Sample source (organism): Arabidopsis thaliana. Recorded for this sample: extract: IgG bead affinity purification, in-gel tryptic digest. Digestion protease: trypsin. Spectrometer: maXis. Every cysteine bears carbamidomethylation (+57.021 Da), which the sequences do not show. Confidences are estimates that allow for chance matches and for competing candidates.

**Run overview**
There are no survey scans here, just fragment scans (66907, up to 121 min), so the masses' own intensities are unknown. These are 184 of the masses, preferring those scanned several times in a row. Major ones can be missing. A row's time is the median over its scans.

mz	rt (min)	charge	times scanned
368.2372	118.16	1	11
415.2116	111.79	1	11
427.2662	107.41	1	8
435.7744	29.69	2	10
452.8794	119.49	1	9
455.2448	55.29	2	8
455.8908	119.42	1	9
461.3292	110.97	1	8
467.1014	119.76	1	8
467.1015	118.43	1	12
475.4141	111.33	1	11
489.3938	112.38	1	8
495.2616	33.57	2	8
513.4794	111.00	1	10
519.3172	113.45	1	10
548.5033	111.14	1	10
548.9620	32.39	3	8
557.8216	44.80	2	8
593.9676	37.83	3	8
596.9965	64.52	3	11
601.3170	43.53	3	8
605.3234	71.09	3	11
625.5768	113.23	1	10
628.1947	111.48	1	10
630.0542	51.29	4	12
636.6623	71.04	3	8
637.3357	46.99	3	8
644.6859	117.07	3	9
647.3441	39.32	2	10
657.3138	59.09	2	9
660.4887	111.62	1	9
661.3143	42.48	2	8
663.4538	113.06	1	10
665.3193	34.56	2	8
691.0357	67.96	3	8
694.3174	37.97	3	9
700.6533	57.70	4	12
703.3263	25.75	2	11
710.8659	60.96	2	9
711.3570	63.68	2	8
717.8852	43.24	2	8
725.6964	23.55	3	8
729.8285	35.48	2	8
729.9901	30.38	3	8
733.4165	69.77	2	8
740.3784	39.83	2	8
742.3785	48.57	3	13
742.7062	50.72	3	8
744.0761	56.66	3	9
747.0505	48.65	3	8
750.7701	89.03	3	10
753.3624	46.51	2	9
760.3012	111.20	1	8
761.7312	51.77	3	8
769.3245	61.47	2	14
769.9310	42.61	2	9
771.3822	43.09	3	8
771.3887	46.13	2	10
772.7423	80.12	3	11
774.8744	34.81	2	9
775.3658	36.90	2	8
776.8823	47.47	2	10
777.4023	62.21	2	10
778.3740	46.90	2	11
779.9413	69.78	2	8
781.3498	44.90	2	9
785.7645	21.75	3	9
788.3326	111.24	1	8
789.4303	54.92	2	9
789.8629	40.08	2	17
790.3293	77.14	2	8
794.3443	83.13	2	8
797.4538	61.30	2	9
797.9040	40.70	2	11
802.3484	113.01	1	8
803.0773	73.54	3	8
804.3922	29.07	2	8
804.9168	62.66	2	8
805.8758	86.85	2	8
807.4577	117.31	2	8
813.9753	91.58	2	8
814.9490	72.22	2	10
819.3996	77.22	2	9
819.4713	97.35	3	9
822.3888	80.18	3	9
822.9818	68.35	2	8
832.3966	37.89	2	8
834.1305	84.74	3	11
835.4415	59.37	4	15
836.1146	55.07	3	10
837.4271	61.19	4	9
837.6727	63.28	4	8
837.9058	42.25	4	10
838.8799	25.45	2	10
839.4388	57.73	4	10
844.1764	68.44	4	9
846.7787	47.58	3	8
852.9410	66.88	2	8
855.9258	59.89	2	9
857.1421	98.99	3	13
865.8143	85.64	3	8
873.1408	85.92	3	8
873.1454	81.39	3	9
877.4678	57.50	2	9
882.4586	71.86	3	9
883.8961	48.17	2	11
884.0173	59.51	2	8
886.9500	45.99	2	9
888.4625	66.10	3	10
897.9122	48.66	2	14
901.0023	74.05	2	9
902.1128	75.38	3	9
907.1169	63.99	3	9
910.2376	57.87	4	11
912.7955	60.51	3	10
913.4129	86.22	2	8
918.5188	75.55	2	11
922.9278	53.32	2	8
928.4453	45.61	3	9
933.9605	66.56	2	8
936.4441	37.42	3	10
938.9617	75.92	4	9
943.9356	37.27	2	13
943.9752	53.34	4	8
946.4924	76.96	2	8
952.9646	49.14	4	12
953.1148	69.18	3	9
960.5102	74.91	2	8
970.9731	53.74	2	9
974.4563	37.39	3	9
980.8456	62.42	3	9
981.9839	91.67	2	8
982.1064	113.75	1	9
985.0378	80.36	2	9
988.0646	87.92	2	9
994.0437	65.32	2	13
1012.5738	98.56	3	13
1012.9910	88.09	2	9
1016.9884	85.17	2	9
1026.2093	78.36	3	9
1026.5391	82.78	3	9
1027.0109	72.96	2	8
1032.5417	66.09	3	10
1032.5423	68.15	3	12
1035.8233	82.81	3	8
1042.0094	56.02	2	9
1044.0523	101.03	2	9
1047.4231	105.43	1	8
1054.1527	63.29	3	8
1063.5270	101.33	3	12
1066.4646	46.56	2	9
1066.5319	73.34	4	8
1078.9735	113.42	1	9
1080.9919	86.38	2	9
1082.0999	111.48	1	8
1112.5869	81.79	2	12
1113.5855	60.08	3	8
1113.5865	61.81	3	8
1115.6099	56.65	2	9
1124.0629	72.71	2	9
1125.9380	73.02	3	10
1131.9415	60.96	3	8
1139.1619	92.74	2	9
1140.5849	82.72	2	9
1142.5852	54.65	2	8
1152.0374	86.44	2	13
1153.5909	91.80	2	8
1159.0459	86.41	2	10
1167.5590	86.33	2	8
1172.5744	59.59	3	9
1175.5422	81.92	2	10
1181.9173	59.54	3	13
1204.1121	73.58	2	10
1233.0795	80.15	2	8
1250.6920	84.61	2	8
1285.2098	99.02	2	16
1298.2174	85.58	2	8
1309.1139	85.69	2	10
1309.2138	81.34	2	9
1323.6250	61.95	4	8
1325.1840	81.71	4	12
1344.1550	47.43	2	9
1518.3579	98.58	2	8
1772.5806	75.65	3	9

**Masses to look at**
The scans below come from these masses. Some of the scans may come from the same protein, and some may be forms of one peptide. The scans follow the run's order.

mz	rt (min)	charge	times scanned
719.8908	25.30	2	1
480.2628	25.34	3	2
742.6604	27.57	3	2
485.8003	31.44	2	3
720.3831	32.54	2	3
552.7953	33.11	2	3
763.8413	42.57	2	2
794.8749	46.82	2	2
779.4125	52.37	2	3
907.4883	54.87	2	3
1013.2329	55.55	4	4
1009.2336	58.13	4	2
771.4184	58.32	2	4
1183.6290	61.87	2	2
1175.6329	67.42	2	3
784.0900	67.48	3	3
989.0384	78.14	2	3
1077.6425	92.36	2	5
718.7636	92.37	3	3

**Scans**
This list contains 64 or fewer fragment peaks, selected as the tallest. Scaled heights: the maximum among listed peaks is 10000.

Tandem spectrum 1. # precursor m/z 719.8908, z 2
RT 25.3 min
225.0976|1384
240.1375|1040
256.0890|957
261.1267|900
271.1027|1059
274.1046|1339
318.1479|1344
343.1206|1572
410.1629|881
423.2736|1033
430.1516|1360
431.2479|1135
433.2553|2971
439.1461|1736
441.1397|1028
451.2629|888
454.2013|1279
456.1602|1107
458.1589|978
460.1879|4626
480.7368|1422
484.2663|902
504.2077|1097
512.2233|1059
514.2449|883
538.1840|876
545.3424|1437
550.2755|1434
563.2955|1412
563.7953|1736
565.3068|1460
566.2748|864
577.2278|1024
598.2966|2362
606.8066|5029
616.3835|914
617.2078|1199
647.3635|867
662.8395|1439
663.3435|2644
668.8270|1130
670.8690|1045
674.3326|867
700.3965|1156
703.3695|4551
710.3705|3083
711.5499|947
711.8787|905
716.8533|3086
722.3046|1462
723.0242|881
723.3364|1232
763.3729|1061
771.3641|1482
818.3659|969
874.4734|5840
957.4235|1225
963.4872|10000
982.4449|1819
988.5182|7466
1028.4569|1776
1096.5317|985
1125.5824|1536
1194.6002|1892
Sequences that fit:
- LLSHNGSNAIGSLR (prob. 0.99)
Source protein: Amidase domain-containing protein (C24_LOCUS26581, A0A5S9YH71)
Matched peaks: 423.27: a4+, 433.26: b4-H2O+, 451.26: b4+, 545.34: y5+, 563.30: y11++, 563.80: y11++ isotope, 565.31: b5+, 598.30: y12-NH3++, 606.81: y12++, 616.38: y6+, 663.34: y13++, 874.47: y9+, 988.52: y10+, 1125.58: y11+, 1194.60: y12-H2O+

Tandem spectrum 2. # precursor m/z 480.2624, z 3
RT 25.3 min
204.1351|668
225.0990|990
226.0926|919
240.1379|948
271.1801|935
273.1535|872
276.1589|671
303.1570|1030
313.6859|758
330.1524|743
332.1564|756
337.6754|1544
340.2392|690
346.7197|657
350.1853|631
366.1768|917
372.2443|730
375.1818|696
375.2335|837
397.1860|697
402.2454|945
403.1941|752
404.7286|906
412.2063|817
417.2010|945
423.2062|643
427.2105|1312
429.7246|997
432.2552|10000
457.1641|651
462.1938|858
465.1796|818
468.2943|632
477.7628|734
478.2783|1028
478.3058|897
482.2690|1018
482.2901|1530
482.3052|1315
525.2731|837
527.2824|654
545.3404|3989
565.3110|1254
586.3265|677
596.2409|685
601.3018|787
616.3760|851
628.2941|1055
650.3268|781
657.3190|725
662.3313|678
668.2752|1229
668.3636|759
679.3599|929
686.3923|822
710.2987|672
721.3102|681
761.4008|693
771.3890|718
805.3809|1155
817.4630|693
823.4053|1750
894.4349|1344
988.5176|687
The same neutral mass as scan 1, at another charge and at about the same time. The peaks in common include scan 1's b5+, y5+, y6+ and y10+.
Sequences that fit:
- LLSHNGSNAIGSLR (prob. 0.99)
Source protein: Amidase domain-containing protein (C24_LOCUS26581, A0A5S9YH71)
Matched peaks: 271.18: y2-NH3+, 303.16: b6-NH3++, 375.23: y3+, 403.19: b8-H2O++, 412.21: b8++, 432.26: y4+, 545.34: y5+, 565.31: b5+, 616.38: y6+, 817.46: y8+, 823.41: b8+, 894.43: b9+, 988.52: y10+

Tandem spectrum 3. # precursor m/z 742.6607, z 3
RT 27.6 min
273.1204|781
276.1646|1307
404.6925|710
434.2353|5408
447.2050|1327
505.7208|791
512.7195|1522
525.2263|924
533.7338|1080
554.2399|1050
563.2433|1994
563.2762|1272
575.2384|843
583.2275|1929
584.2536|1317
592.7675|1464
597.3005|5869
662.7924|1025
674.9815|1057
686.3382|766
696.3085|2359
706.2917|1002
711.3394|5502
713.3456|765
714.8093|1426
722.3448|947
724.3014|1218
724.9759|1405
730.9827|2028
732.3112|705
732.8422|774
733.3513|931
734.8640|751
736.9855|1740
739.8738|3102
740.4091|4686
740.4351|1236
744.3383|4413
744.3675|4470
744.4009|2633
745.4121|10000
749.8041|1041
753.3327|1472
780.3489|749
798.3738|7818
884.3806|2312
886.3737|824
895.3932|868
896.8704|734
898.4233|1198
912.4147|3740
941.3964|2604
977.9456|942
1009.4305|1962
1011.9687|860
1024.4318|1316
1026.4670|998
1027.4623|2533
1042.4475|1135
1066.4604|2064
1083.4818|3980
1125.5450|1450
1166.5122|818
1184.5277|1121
Sequences that fit:
- ANMHELGMGTTGNNSNYGTTR (prob. 0.99)
Source protein: Amidase domain-containing protein (C24_LOCUS26581, A0A5S9YH71)
Matched peaks: 273.12: int(TGN), 276.16: y2+, 434.24: y4+, 512.72: b10-H2O++, 533.73: y10-NH3++, 563.24: b11-H2O++, 583.23: b5+, 584.25: y11-NH3++, 592.77: y11++, 597.30: y5+, 662.79: y13-H2O++, 696.31: b6+, 706.29: b14-NH3++, 711.34: y6+, 714.81: b14++, 736.99: parent-NH3+++, 749.80: b15-NH3++, 753.33: b7+, 798.37: y7+, 884.38: b8+, 895.39: y8-NH3+, 896.87: b17++, 912.41: y8+, 941.40: b9+, 1009.43: y9-NH3+, 1024.43: b10-H2O+, 1026.47: y9+, 1042.45: b10+, 1066.46: y10-NH3+, 1083.48: y10+, 1166.51: y11-H2O+, 1184.53: y11+

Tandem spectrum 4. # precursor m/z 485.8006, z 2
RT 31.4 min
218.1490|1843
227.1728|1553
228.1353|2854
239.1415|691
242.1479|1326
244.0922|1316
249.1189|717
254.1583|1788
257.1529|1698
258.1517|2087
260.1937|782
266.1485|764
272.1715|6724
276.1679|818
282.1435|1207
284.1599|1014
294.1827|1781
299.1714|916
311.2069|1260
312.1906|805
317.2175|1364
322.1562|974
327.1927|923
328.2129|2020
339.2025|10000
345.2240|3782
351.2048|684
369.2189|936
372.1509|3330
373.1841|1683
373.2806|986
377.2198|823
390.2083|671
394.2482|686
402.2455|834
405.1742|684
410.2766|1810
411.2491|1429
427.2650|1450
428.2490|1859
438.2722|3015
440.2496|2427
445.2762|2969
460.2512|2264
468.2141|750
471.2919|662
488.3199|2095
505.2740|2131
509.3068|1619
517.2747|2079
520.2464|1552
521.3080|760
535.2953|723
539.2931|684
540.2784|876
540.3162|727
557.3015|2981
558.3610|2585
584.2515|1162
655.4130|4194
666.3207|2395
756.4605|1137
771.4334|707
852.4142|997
Sequences that fit:
- LTTPLQVAK (prob. 0.99)
Source protein: Amidase domain-containing protein (C24_LOCUS26581, A0A5S9YH71)
Matched peaks: 218.15: y2+, 317.22: y3+, 328.21: y6++, 427.27: y4-H2O+, 428.25: y4-NH3+, 445.28: y4+, 558.36: y5+, 655.41: y6+, 756.46: y7+

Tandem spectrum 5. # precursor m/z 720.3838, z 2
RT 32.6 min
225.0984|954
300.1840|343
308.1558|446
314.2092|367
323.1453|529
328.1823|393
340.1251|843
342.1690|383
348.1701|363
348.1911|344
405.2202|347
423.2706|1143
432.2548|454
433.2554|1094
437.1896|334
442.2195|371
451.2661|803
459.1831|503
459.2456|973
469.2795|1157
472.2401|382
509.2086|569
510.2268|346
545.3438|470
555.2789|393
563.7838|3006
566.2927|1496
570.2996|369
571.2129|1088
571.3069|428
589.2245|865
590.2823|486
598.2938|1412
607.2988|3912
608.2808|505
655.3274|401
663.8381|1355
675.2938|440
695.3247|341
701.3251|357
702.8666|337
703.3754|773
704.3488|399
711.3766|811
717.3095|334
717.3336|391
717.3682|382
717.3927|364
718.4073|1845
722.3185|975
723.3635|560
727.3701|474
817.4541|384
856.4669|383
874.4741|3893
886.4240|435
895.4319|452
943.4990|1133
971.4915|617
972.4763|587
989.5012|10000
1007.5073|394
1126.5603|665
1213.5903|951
Compared with scan 1, the neutral mass is about 0.99 Da heavier. Shared peaks include scan 1's b4+, y5+ and y9+. Moved by the same mass, divided by the ion's charge: scan 1's b5+ to 566.29, y10+ to 989.50, y11+ to 1126.56, y11++ to 563.78, y12++ to 607.30.
Sequences that fit:
- LLSHN[+0.9840]GSNAIGSLR (prob. 0.99)
Source protein: Amidase domain-containing protein (C24_LOCUS26581, A0A5S9YH71)
Matched peaks: 225.10: int(SH), 314.21: b3+, 340.13: int(SHN[+0.9840]), 423.27: a4+, 432.25: y4+, 433.26: b4-H2O+, 451.27: b4+, 545.34: y5+, 563.78: y11++, 566.29: b5+, 598.29: y12-H2O++, 607.30: y12++, 655.33: y13-NH3++, 663.84: y13++, 711.38: parent-H2O++, 817.45: y8+, 856.47: y9-H2O+, 874.47: y9+, 895.43: b9+, 971.49: y10-H2O+, 972.48: y10-NH3+, 989.50: y10+, 1126.56: y11+, 1213.59: y12+

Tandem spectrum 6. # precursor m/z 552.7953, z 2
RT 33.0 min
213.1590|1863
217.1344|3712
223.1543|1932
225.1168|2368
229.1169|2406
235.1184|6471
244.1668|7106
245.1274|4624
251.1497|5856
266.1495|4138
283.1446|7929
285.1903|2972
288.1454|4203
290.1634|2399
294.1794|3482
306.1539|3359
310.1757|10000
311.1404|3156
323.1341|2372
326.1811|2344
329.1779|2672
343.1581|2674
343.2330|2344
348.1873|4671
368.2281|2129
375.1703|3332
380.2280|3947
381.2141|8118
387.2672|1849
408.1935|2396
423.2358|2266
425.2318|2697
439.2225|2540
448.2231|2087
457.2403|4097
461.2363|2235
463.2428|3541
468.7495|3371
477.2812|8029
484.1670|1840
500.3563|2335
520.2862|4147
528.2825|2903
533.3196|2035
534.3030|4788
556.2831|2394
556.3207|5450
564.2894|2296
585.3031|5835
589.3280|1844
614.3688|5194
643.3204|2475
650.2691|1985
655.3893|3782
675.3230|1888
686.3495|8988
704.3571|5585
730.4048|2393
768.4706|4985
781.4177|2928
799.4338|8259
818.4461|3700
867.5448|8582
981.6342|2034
Sequences that fit:
- APHLTGFSFK (prob. 0.99)
Source protein: Amidase domain-containing protein (C24_LOCUS26581, A0A5S9YH71)
Matched peaks: 288.15: b3-H2O+, 294.18: y2+, 306.15: b3+, 381.21: y3+, 468.75: y8++, 520.29: b5+, 528.28: y4+, 585.30: y5+, 686.35: y6+, 781.42: y7-H2O+, 799.43: y7+

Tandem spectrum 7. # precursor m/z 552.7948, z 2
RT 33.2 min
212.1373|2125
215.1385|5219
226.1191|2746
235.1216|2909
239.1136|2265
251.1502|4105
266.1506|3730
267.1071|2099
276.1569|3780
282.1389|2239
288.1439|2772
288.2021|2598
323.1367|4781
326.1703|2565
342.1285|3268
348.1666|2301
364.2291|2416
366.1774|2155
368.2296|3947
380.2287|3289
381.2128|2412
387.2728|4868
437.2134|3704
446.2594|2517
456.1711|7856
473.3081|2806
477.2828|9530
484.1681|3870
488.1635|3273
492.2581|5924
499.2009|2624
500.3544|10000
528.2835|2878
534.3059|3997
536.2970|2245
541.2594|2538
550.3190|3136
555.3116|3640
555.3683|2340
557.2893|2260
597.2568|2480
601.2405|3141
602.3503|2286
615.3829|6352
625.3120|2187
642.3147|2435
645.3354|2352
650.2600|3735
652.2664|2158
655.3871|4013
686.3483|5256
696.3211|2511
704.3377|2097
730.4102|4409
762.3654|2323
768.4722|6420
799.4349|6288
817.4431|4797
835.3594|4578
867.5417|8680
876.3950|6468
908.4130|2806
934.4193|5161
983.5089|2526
Same precursor as scan 6 and at about the same time. Shared peaks include scan 6's y3+, y4+, y6+ and y7+.
Sequences that fit:
- APHLTGFSFK (prob. 0.90)
Source protein: Amidase domain-containing protein (C24_LOCUS26581, A0A5S9YH71)
Matched peaks: 288.14: b3-H2O+, 381.21: y3+, 528.28: y4+, 686.35: y6+, 799.43: y7+

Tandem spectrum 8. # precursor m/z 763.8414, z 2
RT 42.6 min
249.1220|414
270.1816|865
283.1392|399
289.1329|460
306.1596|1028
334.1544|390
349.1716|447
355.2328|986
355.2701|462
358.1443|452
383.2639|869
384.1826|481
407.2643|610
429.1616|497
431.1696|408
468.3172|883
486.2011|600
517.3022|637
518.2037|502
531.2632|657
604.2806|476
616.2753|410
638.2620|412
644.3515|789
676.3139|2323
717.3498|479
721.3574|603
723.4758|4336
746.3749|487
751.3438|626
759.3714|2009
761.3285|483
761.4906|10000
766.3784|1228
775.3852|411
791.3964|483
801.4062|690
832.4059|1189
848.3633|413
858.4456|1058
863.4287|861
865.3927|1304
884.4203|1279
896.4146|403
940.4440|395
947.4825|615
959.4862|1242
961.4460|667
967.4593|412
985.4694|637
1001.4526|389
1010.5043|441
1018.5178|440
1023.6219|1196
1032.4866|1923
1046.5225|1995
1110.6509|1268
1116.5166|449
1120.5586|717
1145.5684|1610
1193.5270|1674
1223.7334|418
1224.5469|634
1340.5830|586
Sequences that fit:
- WFNDVNSSDISDK (prob. 0.90)
Source protein: Amidase domain-containing protein (C24_LOCUS26581, A0A5S9YH71)
Matched peaks: 306.16: a2+, 334.15: b2+, 349.17: y3+, 431.17: b3-NH3+, 751.34: y7+, 848.36: y8-NH3+, 865.39: y8+, 1193.53: y11+, 1340.58: y12+
Likely also present: AASALSSNVPPVVLAK, charge 2, m/z 762.44; its peaks: 723.48: y7+, 801.41: b9+, 1023.62: y10+, 1110.65: y11+, 1223.73: y12+

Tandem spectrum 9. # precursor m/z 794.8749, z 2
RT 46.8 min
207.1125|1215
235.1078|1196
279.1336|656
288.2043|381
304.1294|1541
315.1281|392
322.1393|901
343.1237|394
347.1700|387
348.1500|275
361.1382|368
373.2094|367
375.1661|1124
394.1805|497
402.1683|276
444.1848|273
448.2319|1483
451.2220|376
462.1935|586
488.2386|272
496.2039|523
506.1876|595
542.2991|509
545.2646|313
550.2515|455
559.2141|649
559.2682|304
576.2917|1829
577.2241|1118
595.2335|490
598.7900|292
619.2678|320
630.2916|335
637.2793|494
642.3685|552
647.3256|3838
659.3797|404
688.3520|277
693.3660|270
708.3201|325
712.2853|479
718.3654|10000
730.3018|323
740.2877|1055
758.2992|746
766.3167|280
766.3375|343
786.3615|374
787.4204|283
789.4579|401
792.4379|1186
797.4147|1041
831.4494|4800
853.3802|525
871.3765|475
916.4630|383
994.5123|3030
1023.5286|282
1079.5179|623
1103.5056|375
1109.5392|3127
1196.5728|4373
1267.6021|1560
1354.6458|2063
Sequences that fit:
- SFSASDYIAAQCLR (prob. 0.99)
Source protein: Amidase domain-containing protein (C24_LOCUS26581, A0A5S9YH71)
Matched peaks: 207.11: a2+, 235.11: b2+, 288.20: y2+, 304.13: b3-H2O+, 322.14: b3+, 375.17: b4-H2O+, 448.23: y3+, 462.19: b5-H2O+, 559.27: y4-NH3+, 576.29: y4+, 577.22: b6-H2O+, 595.23: b6+, 598.79: y10++, 647.33: y5+, 718.37: y6+, 730.30: a7+, 740.29: b7-H2O+, 758.30: b7+, 786.36: parent-NH3++, 831.45: y7+, 853.38: b8-H2O+, 871.38: b8+, 994.51: y8+, 1109.54: y9+, 1196.57: y10+, 1267.60: y11+, 1354.65: y12+

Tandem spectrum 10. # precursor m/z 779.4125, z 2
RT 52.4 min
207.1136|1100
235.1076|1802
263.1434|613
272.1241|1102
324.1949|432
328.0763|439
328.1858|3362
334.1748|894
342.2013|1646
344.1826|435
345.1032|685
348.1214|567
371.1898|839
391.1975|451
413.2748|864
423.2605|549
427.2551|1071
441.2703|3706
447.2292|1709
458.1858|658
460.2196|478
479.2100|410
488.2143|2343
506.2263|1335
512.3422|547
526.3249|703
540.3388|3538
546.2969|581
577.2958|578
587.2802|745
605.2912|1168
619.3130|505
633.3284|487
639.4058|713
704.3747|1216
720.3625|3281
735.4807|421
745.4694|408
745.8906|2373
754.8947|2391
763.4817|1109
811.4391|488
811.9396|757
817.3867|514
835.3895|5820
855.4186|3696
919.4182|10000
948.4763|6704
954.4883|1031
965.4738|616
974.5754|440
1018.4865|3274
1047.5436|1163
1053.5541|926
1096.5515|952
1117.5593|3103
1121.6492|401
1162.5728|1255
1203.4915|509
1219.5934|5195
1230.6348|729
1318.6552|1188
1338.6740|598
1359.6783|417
Sequences that fit:
- VVEIVVPELEEM[+15.9949]R (prob. 0.90)
Source protein: Amidase domain-containing protein (C24_LOCUS26581, A0A5S9YH71)
Matched peaks: 328.19: b3+, 342.20: int(VEI), 413.27: a4+, 423.26: b4-H2O+, 441.27: b4+, 512.34: a5+, 540.34: b5+, 639.41: b6+, 855.42: y7-CH4SO+, 919.42: y7+, 954.49: y8-CH4SO+, 1018.49: y8+, 1053.55: y9-CH4SO+, 1117.56: y9+, 1230.63: y10+, 1359.68: y11+

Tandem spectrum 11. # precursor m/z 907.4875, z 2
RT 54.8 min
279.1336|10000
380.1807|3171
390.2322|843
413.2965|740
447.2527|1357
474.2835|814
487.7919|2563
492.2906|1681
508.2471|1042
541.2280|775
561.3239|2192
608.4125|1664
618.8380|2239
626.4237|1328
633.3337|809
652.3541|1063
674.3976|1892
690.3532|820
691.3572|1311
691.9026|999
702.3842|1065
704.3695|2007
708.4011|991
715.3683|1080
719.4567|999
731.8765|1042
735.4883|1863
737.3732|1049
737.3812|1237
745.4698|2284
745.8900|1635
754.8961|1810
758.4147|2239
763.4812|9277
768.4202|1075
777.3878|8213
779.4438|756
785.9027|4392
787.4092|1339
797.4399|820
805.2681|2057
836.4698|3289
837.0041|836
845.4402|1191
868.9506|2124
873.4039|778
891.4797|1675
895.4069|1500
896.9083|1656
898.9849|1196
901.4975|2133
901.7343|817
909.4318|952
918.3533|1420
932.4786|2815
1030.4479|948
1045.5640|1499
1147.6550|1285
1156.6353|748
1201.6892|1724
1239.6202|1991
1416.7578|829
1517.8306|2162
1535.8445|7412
Sequences that fit:
- AAHVISIGSPTLSSLTPY (prob. 0.85)
- anything else (prob. 0.15)
Source protein: Amidase domain-containing protein (C24_LOCUS26581, A0A5S9YH71)
Matched peaks: 279.13: y2+, 380.18: y3+, 474.28: b5-H2O+, 492.29: b5+, 561.32: b6-H2O+, 652.35: b14-H2O++, 674.40: b7-H2O+, 768.42: b16++, 836.47: b9+, 898.98: parent-NH3++, 1147.66: b12+, 1416.76: b15-H2O+, 1517.83: b16-H2O+, 1535.84: b16+

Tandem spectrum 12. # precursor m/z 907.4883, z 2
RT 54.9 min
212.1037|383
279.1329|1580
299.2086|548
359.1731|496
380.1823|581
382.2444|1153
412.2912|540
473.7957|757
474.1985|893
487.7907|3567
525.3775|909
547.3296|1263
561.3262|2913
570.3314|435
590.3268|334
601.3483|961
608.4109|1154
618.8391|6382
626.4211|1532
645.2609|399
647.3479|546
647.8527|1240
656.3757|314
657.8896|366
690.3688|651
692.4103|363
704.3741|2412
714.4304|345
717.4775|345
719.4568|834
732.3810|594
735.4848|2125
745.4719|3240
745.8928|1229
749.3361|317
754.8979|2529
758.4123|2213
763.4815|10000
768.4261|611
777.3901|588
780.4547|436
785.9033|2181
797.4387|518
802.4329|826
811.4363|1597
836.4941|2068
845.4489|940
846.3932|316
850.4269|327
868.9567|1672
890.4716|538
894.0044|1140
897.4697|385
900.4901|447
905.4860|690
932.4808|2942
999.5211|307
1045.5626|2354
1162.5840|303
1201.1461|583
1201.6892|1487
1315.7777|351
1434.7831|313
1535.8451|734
Sequences that fit:
- AAHVISIGSPTLSSLTPY (prob. 0.40)
- anything else (prob. 0.60)
Source protein: Amidase domain-containing protein (C24_LOCUS26581, A0A5S9YH71), if the peptide is right
Matched peaks: 279.13: y2+, 380.18: y3+, 692.41: b7+, 768.43: b16++, 1535.85: b16+

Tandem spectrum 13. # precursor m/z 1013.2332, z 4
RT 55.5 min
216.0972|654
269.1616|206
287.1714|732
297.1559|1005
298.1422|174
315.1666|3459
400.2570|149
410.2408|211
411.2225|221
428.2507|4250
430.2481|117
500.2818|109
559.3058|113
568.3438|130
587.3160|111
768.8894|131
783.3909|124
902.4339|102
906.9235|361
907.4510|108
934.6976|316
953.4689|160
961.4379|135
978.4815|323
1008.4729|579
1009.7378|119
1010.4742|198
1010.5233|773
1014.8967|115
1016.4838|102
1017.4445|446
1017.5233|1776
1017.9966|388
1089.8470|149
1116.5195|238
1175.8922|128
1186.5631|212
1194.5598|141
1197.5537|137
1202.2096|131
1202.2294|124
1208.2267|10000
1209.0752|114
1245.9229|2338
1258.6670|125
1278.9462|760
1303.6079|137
Sequences that fit:
- NTVIPEEPM[+15.9949]FRPEFPSQEPEHDVVIVGEDESPIDR (prob. 0.90)
Source protein: Amidase domain-containing protein (C24_LOCUS26581, A0A5S9YH71)
Matched peaks: 216.10: b2+, 287.17: a3+, 297.16: b3-H2O+, 298.14: b3-NH3+, 315.17: b3+, 400.26: a4+, 410.24: b4-H2O+, 411.22: b4-NH3+, 428.25: b4+, 500.28: y4+, 587.32: y5+, 783.39: b7+, 934.70: y32++++, 953.47: y17++, 1008.47: b17++, 1017.44: y9+, 1018.00: y18++, 1089.85: y28+++, 1116.52: y10+, 1208.23: y31+++, 1245.92: y32+++, 1278.95: y33+++, 1303.61: y23-NH3++

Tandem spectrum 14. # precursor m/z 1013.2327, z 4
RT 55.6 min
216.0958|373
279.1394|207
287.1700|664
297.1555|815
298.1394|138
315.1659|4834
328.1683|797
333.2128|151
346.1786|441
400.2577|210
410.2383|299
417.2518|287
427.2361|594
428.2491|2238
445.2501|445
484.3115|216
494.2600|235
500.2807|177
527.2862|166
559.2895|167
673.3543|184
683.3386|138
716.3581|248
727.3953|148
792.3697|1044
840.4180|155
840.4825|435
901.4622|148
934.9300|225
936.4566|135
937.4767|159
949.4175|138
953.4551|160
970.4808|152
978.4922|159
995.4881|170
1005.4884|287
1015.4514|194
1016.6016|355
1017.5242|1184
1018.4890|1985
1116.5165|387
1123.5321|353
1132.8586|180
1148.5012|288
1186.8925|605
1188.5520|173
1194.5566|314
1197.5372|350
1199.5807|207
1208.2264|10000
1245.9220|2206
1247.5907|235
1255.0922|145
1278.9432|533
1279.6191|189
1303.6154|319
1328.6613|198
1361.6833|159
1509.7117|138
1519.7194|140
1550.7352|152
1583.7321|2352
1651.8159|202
Same precursor as scan 13 and at about the same time. Recurring here: scan 13's b3+, b4+, y4+, y10+, y17++, y31+++, y32+++ and y33+++.
Sequences that fit:
- NTVIPEEPM[+15.9949]FRPEFPSQEPEHDVVIVGEDESPIDR (prob. 0.90)
Source protein: Amidase domain-containing protein (C24_LOCUS26581, A0A5S9YH71)
Matched peaks: 216.10: b2+, 287.17: a3+, 297.16: b3-H2O+, 298.14: b3-NH3+, 315.17: b3+, 400.26: a4+, 410.24: b4-H2O+, 428.25: b4+, 500.28: y4+, 716.36: y6+, 840.42: y15++, 953.46: y17++, 1116.52: y10+, 1132.86: y29+++, 1208.23: y31+++, 1245.92: y32+++, 1247.59: y22++, 1278.94: y33+++, 1328.66: y12+

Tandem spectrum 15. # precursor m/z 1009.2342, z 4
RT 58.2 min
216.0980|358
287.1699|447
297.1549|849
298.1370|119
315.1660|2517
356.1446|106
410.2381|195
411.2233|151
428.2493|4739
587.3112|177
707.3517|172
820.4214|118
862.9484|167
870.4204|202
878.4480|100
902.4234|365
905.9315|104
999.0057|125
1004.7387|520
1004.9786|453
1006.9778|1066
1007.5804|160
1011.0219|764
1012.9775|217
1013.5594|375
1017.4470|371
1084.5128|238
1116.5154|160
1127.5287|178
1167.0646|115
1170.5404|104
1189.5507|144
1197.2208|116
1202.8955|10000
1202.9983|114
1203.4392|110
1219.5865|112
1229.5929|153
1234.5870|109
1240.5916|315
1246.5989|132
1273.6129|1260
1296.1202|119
Against scan 14, the neutral mass is about 15.99 Da lighter. Shared peaks include scan 14's b2+, b3+, b4+ and y10+. Shifted by that mass, divided by the ion's charge: that scan's y29+++ to 1127.53, y31+++ to 1202.90, y32+++ to 1240.59, y33+++ to 1273.61.
Sequences that fit:
- NTVIPEEPMFRPEFPSQEPEHDVVIVGEDESPIDR (prob. 0.90)
Source protein: Amidase domain-containing protein (C24_LOCUS26581, A0A5S9YH71)
Matched peaks: 216.10: b2+, 287.17: a3+, 297.15: b3-H2O+, 298.14: b3-NH3+, 315.17: b3+, 356.14: int(PEE), 410.24: b4-H2O+, 411.22: b4-NH3+, 428.25: b4+, 587.31: y5+, 1004.74: parent-H2O++++, 1004.98: parent-NH3++++, 1017.45: y9+, 1084.51: y28+++, 1116.52: y10+, 1127.53: y29+++, 1170.54: y30+++, 1202.90: y31+++, 1229.59: y11+, 1240.59: y32+++, 1273.61: y33+++

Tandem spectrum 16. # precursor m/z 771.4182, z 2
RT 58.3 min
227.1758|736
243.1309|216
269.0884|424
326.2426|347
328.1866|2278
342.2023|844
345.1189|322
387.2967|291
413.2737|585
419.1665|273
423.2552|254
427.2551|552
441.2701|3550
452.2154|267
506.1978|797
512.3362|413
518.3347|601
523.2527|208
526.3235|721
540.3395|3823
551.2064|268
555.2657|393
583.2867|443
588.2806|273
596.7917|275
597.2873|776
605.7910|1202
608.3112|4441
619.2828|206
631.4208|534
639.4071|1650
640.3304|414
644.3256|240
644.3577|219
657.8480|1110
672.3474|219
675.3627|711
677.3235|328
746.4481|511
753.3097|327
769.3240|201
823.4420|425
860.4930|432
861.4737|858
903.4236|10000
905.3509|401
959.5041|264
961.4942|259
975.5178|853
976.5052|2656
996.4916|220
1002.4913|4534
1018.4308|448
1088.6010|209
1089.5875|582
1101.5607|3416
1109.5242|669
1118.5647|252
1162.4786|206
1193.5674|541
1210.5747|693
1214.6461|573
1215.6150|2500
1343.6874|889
Against scan 10, this peptide measures about 15.99 Da lighter. Shared peaks include scan 10's b3+, b4+, b5+ and b6+. Moved by the same mass: scan 10's y7+ to 903.42, y8+ to 1002.49, y9+ to 1101.56, y10+ to 1214.65, y11+ to 1343.69.
Sequences that fit:
- VVEIVVPELEEMR (prob. 0.99)
Source protein: Amidase domain-containing protein (C24_LOCUS26581, A0A5S9YH71)
Matched peaks: 328.19: b3+, 342.20: int(VEI), 413.27: a4+, 423.26: b4-H2O+, 441.27: b4+, 452.22: y7++, 540.34: b5+, 639.41: b6+, 672.35: y11++, 677.32: y5+, 903.42: y7+, 1002.49: y8+, 1101.56: y9+, 1214.65: y10+, 1343.69: y11+

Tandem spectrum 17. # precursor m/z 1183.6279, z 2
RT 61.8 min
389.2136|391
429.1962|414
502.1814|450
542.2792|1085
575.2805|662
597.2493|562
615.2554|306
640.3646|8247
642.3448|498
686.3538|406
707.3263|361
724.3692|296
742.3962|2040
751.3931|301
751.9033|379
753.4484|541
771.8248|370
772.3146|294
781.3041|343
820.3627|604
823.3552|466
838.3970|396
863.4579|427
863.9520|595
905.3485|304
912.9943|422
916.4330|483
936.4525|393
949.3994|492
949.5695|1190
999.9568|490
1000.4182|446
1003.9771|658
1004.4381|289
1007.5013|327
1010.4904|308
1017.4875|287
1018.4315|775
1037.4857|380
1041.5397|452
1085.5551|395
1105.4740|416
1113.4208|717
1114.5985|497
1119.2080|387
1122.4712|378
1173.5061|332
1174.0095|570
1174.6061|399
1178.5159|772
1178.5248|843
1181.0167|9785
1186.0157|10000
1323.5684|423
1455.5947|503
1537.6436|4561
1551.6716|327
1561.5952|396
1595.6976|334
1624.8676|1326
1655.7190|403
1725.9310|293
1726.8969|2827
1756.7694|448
Sequences that fit:
- DVDVIVTPTTGM[+15.9949]TAPVIPPDALK (prob. 0.90)
Source protein: Amidase domain-containing protein (C24_LOCUS26581, A0A5S9YH71)
Matched peaks: 429.20: b4+, 542.28: b5+, 640.36: y6+, 742.40: b7+, 753.45: y7+, 863.46: y17++, 863.95: y17++ isotope, 912.99: y18++, 949.57: y9+, 1041.54: b10+, 1174.61: parent-H2O++, 1624.87: y16+, 1725.93: y17+, 1726.90: b17+

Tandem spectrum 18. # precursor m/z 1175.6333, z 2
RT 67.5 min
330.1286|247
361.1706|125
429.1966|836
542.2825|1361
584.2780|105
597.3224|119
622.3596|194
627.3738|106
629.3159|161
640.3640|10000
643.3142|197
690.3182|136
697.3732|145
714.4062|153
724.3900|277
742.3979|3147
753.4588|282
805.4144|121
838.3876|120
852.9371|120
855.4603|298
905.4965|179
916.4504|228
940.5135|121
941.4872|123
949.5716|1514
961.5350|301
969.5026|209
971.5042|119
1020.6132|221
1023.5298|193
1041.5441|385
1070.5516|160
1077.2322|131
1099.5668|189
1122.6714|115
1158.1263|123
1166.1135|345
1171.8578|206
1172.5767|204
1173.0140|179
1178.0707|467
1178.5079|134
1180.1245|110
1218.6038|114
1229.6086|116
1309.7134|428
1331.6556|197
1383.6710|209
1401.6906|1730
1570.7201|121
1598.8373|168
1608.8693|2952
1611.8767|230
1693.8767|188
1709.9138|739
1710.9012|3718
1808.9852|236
Against scan 17, this peptide measures about 15.99 Da lighter. Recurring here: that scan's b4+, b5+, b7+, b10+, y6+, y7+ and y9+. Moved by the same mass, divided by the ion's charge: that scan's b17+ to 1710.90, y16+ to 1608.87, y17+ to 1709.91, y17++ to 855.46.
Sequences that fit:
- DVDVIVTPTTGMTAPVIPPDALK (prob. 0.99)
Source protein: Amidase domain-containing protein (C24_LOCUS26581, A0A5S9YH71)
Matched peaks: 330.13: b3+, 429.20: b4+, 542.28: b5+, 622.36: y6-H2O+, 640.36: y6+, 697.37: y14-NH3++, 714.41: a7+, 724.39: b7-H2O+, 742.40: b7+, 753.46: y7+, 855.46: y17++, 949.57: y9+, 961.54: y19++, 1020.61: y10+, 1023.53: b10-H2O+, 1041.54: b10+, 1229.61: b12+, 1309.71: y13+, 1383.67: b14-H2O+, 1401.69: b14+, 1608.87: y16+, 1709.91: y17+, 1710.90: b17+, 1808.99: y18+

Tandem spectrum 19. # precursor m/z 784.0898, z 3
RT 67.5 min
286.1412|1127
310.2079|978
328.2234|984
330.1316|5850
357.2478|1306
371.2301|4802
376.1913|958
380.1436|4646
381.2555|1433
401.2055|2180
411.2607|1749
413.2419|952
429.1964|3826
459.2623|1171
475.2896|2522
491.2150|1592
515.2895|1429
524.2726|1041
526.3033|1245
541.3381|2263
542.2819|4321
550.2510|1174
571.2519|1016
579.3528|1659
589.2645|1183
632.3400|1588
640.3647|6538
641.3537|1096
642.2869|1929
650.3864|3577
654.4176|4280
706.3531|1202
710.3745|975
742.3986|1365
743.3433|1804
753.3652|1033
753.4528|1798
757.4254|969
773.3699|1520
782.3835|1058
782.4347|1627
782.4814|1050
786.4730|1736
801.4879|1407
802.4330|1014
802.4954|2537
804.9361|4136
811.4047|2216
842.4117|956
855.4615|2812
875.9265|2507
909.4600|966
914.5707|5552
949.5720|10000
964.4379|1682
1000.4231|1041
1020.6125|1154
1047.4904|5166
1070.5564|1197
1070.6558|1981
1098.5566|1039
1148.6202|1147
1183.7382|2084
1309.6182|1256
The same neutral mass as scan 18, in a different charge state and at about the same time. Shared peaks include scan 18's b4+, b5+, b7+, y6+, y7+, y9+, y10+ and y17++.
Sequences that fit:
- DVDVIVTPTTGMTAPVIPPDALK (prob. 0.90)
Source protein: Amidase domain-containing protein (C24_LOCUS26581, A0A5S9YH71)
Matched peaks: 330.13: b3+, 401.21: a4+, 411.26: int(IVTP), 429.20: b4+, 475.29: y9++, 524.27: b5-H2O+, 542.28: b5+, 589.26: int(PTTGMT), 640.36: y6+, 641.35: b6+, 742.40: b7+, 753.45: y7+, 804.94: y16++, 855.46: y17++, 949.57: y9+, 1020.61: y10+, 1098.56: b11+

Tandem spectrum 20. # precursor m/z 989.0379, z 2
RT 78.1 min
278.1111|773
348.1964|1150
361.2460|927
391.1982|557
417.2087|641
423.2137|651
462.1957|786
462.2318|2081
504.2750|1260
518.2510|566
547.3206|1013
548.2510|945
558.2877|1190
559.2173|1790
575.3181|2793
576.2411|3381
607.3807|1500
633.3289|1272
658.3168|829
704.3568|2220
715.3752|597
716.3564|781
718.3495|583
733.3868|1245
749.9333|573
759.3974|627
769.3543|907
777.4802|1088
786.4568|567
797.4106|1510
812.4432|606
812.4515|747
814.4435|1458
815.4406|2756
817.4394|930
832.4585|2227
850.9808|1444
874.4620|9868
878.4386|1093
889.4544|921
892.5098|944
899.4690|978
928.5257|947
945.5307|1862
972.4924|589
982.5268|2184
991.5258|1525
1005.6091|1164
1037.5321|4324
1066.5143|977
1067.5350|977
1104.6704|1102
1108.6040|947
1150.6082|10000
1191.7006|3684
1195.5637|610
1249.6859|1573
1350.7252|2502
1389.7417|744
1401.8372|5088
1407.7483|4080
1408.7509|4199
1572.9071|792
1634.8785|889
Sequences that fit:
- FEQGNPISVLDGIFVTIK (prob. 0.99)
Source protein: Amidase domain-containing protein (C24_LOCUS26581, A0A5S9YH71)
Matched peaks: 361.25: y3+, 462.20: b4+, 548.25: a5+, 559.22: b5-NH3+, 576.24: b5+, 607.38: y5+, 749.93: y14-NH3++, 769.35: b7-NH3+, 777.48: y7+, 850.98: y16++, 892.51: y8+, 972.49: b9+, 1005.61: y9+, 1067.54: b10-H2O+, 1104.67: y10+, 1191.70: y11+, 1401.84: y13+, 1572.91: y15+

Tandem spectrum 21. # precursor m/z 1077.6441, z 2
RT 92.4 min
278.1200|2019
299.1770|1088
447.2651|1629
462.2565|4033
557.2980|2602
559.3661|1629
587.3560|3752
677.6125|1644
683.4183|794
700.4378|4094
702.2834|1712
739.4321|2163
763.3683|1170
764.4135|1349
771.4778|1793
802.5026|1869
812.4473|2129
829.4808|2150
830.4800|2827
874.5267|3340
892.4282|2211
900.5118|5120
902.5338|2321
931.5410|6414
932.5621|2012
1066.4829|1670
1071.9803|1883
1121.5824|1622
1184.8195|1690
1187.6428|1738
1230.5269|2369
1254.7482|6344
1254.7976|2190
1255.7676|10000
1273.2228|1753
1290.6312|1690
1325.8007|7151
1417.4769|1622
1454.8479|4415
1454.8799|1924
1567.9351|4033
Sequences that fit:
- LFVNLLEAPLIGSLIVDSLK (prob. 0.90)
Source protein: Amidase domain-containing protein (C24_LOCUS26581, A0A5S9YH71)
Matched peaks: 462.26: y4+, 587.36: b5+, 683.42: b6-NH3+, 700.44: b6+, 812.45: b7-NH3+, 829.48: b7+, 874.53: y8+, 900.51: b8+, 931.54: y9+, 1254.75: y12+, 1325.80: y13+, 1454.85: y14+, 1567.94: y15+

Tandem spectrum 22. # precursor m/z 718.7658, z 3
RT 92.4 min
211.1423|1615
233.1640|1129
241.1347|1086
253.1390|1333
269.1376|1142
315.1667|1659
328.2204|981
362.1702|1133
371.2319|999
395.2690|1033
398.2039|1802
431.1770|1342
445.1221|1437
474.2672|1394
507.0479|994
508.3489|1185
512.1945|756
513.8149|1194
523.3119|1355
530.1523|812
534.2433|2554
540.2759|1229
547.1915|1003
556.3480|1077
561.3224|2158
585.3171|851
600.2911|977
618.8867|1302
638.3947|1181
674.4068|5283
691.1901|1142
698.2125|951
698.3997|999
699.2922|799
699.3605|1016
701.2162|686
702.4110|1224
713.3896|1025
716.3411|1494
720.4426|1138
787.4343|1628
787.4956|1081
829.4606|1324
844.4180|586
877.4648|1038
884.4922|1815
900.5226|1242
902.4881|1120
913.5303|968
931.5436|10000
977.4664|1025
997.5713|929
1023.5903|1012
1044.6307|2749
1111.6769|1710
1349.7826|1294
Sequences that fit:
- LFVNLLEAPLIGSLIVDSLK (prob. 0.90)
Source protein: Amidase domain-containing protein (C24_LOCUS26581, A0A5S9YH71)
Matched peaks: 233.16: a2+, 474.27: b4+, 513.81: y10-H2O++, 561.32: y5+, 618.89: y12-H2O++, 674.41: y6+, 787.50: y7+, 900.52: b8+, 913.53: y9-H2O+, 931.54: y9+, 997.57: b9+, 1044.63: y10+, 1349.78: b13-H2O+

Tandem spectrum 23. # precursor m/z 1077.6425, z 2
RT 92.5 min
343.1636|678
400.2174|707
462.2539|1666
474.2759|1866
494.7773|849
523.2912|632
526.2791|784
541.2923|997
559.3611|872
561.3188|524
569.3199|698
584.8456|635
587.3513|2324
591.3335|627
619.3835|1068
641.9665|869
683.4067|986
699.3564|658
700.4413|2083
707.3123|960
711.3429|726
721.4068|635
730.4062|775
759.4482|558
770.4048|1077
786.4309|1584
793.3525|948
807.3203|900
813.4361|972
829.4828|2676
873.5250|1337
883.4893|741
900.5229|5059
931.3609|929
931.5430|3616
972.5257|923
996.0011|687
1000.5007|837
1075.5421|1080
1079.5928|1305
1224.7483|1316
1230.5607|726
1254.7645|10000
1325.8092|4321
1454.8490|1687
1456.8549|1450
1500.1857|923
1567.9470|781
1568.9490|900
The same precursor as scan 21 and at about the same time. The peaks in common include scan 21's b7+, b8+, y4+, y9+, y12+, y13+, y14+ and y15+.
Sequences that fit:
- LFVNLLEAPLIGSLIVDSLK (prob. 0.90)
Source protein: Amidase domain-containing protein (C24_LOCUS26581, A0A5S9YH71)
Matched peaks: 462.25: y4+, 474.28: b4+, 559.36: a5+, 561.32: y5+, 587.35: b5+, 619.38: y12-NH3++, 683.41: b6-NH3+, 700.44: b6+, 829.48: b7+, 883.49: b8-NH3+, 900.52: b8+, 931.54: y9+, 1254.76: y12+, 1325.81: y13+, 1454.85: y14+, 1567.95: y15+, 1568.95: y15+ isotope

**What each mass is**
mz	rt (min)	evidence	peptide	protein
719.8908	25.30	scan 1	LLSHNGSNAIGSLR	Amidase domain-containing protein (A0A5S9YH71)
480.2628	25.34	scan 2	LLSHNGSNAIGSLR	Amidase domain-containing protein (A0A5S9YH71)
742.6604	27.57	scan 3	ANMHELGMGTTGNNSNYGTTR	Amidase domain-containing protein (A0A5S9YH71)
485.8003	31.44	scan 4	LTTPLQVAK	Amidase domain-containing protein (A0A5S9YH71)
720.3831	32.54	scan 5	LLSHN[+0.9840]GSNAIGSLR	Amidase domain-containing protein (A0A5S9YH71)
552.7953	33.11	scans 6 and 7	APHLTGFSFK	Amidase domain-containing protein (A0A5S9YH71)
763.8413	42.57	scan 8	WFNDVNSSDISDK	Amidase domain-containing protein (A0A5S9YH71)
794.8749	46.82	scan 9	SFSASDYIAAQCLR	Amidase domain-containing protein (A0A5S9YH71)
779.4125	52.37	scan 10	VVEIVVPELEEM[+15.9949]R	Amidase domain-containing protein (A0A5S9YH71)
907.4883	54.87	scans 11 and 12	AAHVISIGSPTLSSLTPY	Amidase domain-containing protein (A0A5S9YH71)
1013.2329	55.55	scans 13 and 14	NTVIPEEPM[+15.9949]FRPEFPSQEPEHDVVIVGEDESPIDR	Amidase domain-containing protein (A0A5S9YH71)
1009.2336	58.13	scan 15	NTVIPEEPMFRPEFPSQEPEHDVVIVGEDESPIDR	Amidase domain-containing protein (A0A5S9YH71)
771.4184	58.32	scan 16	VVEIVVPELEEMR	Amidase domain-containing protein (A0A5S9YH71)
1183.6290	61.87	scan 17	DVDVIVTPTTGM[+15.9949]TAPVIPPDALK	Amidase domain-containing protein (A0A5S9YH71)
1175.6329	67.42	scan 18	DVDVIVTPTTGMTAPVIPPDALK	Amidase domain-containing protein (A0A5S9YH71)
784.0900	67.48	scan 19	DVDVIVTPTTGMTAPVIPPDALK	Amidase domain-containing protein (A0A5S9YH71)
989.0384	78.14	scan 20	FEQGNPISVLDGIFVTIK	Amidase domain-containing protein (A0A5S9YH71)
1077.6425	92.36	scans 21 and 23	LFVNLLEAPLIGSLIVDSLK	Amidase domain-containing protein (A0A5S9YH71)
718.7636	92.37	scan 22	LFVNLLEAPLIGSLIVDSLK	Amidase domain-containing protein (A0A5S9YH71)

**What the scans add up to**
- Scans 1, 2, 3, 4, 5, 6, 7, 8, 9, 10, 11, 13, 14, 15, 16, 17, 18, 19, 20, 21, 22 and 23: 12 peptides of Amidase domain-containing protein (C24_LOCUS26581, A0A5S9YH71). These scans cover residues 70-99, 110-144, 185-193, 231-248, 292-312, 421-434, 441-453, 469-499, 521-534 and 547-569 of its 650 residues. Scan 12 may belong here too.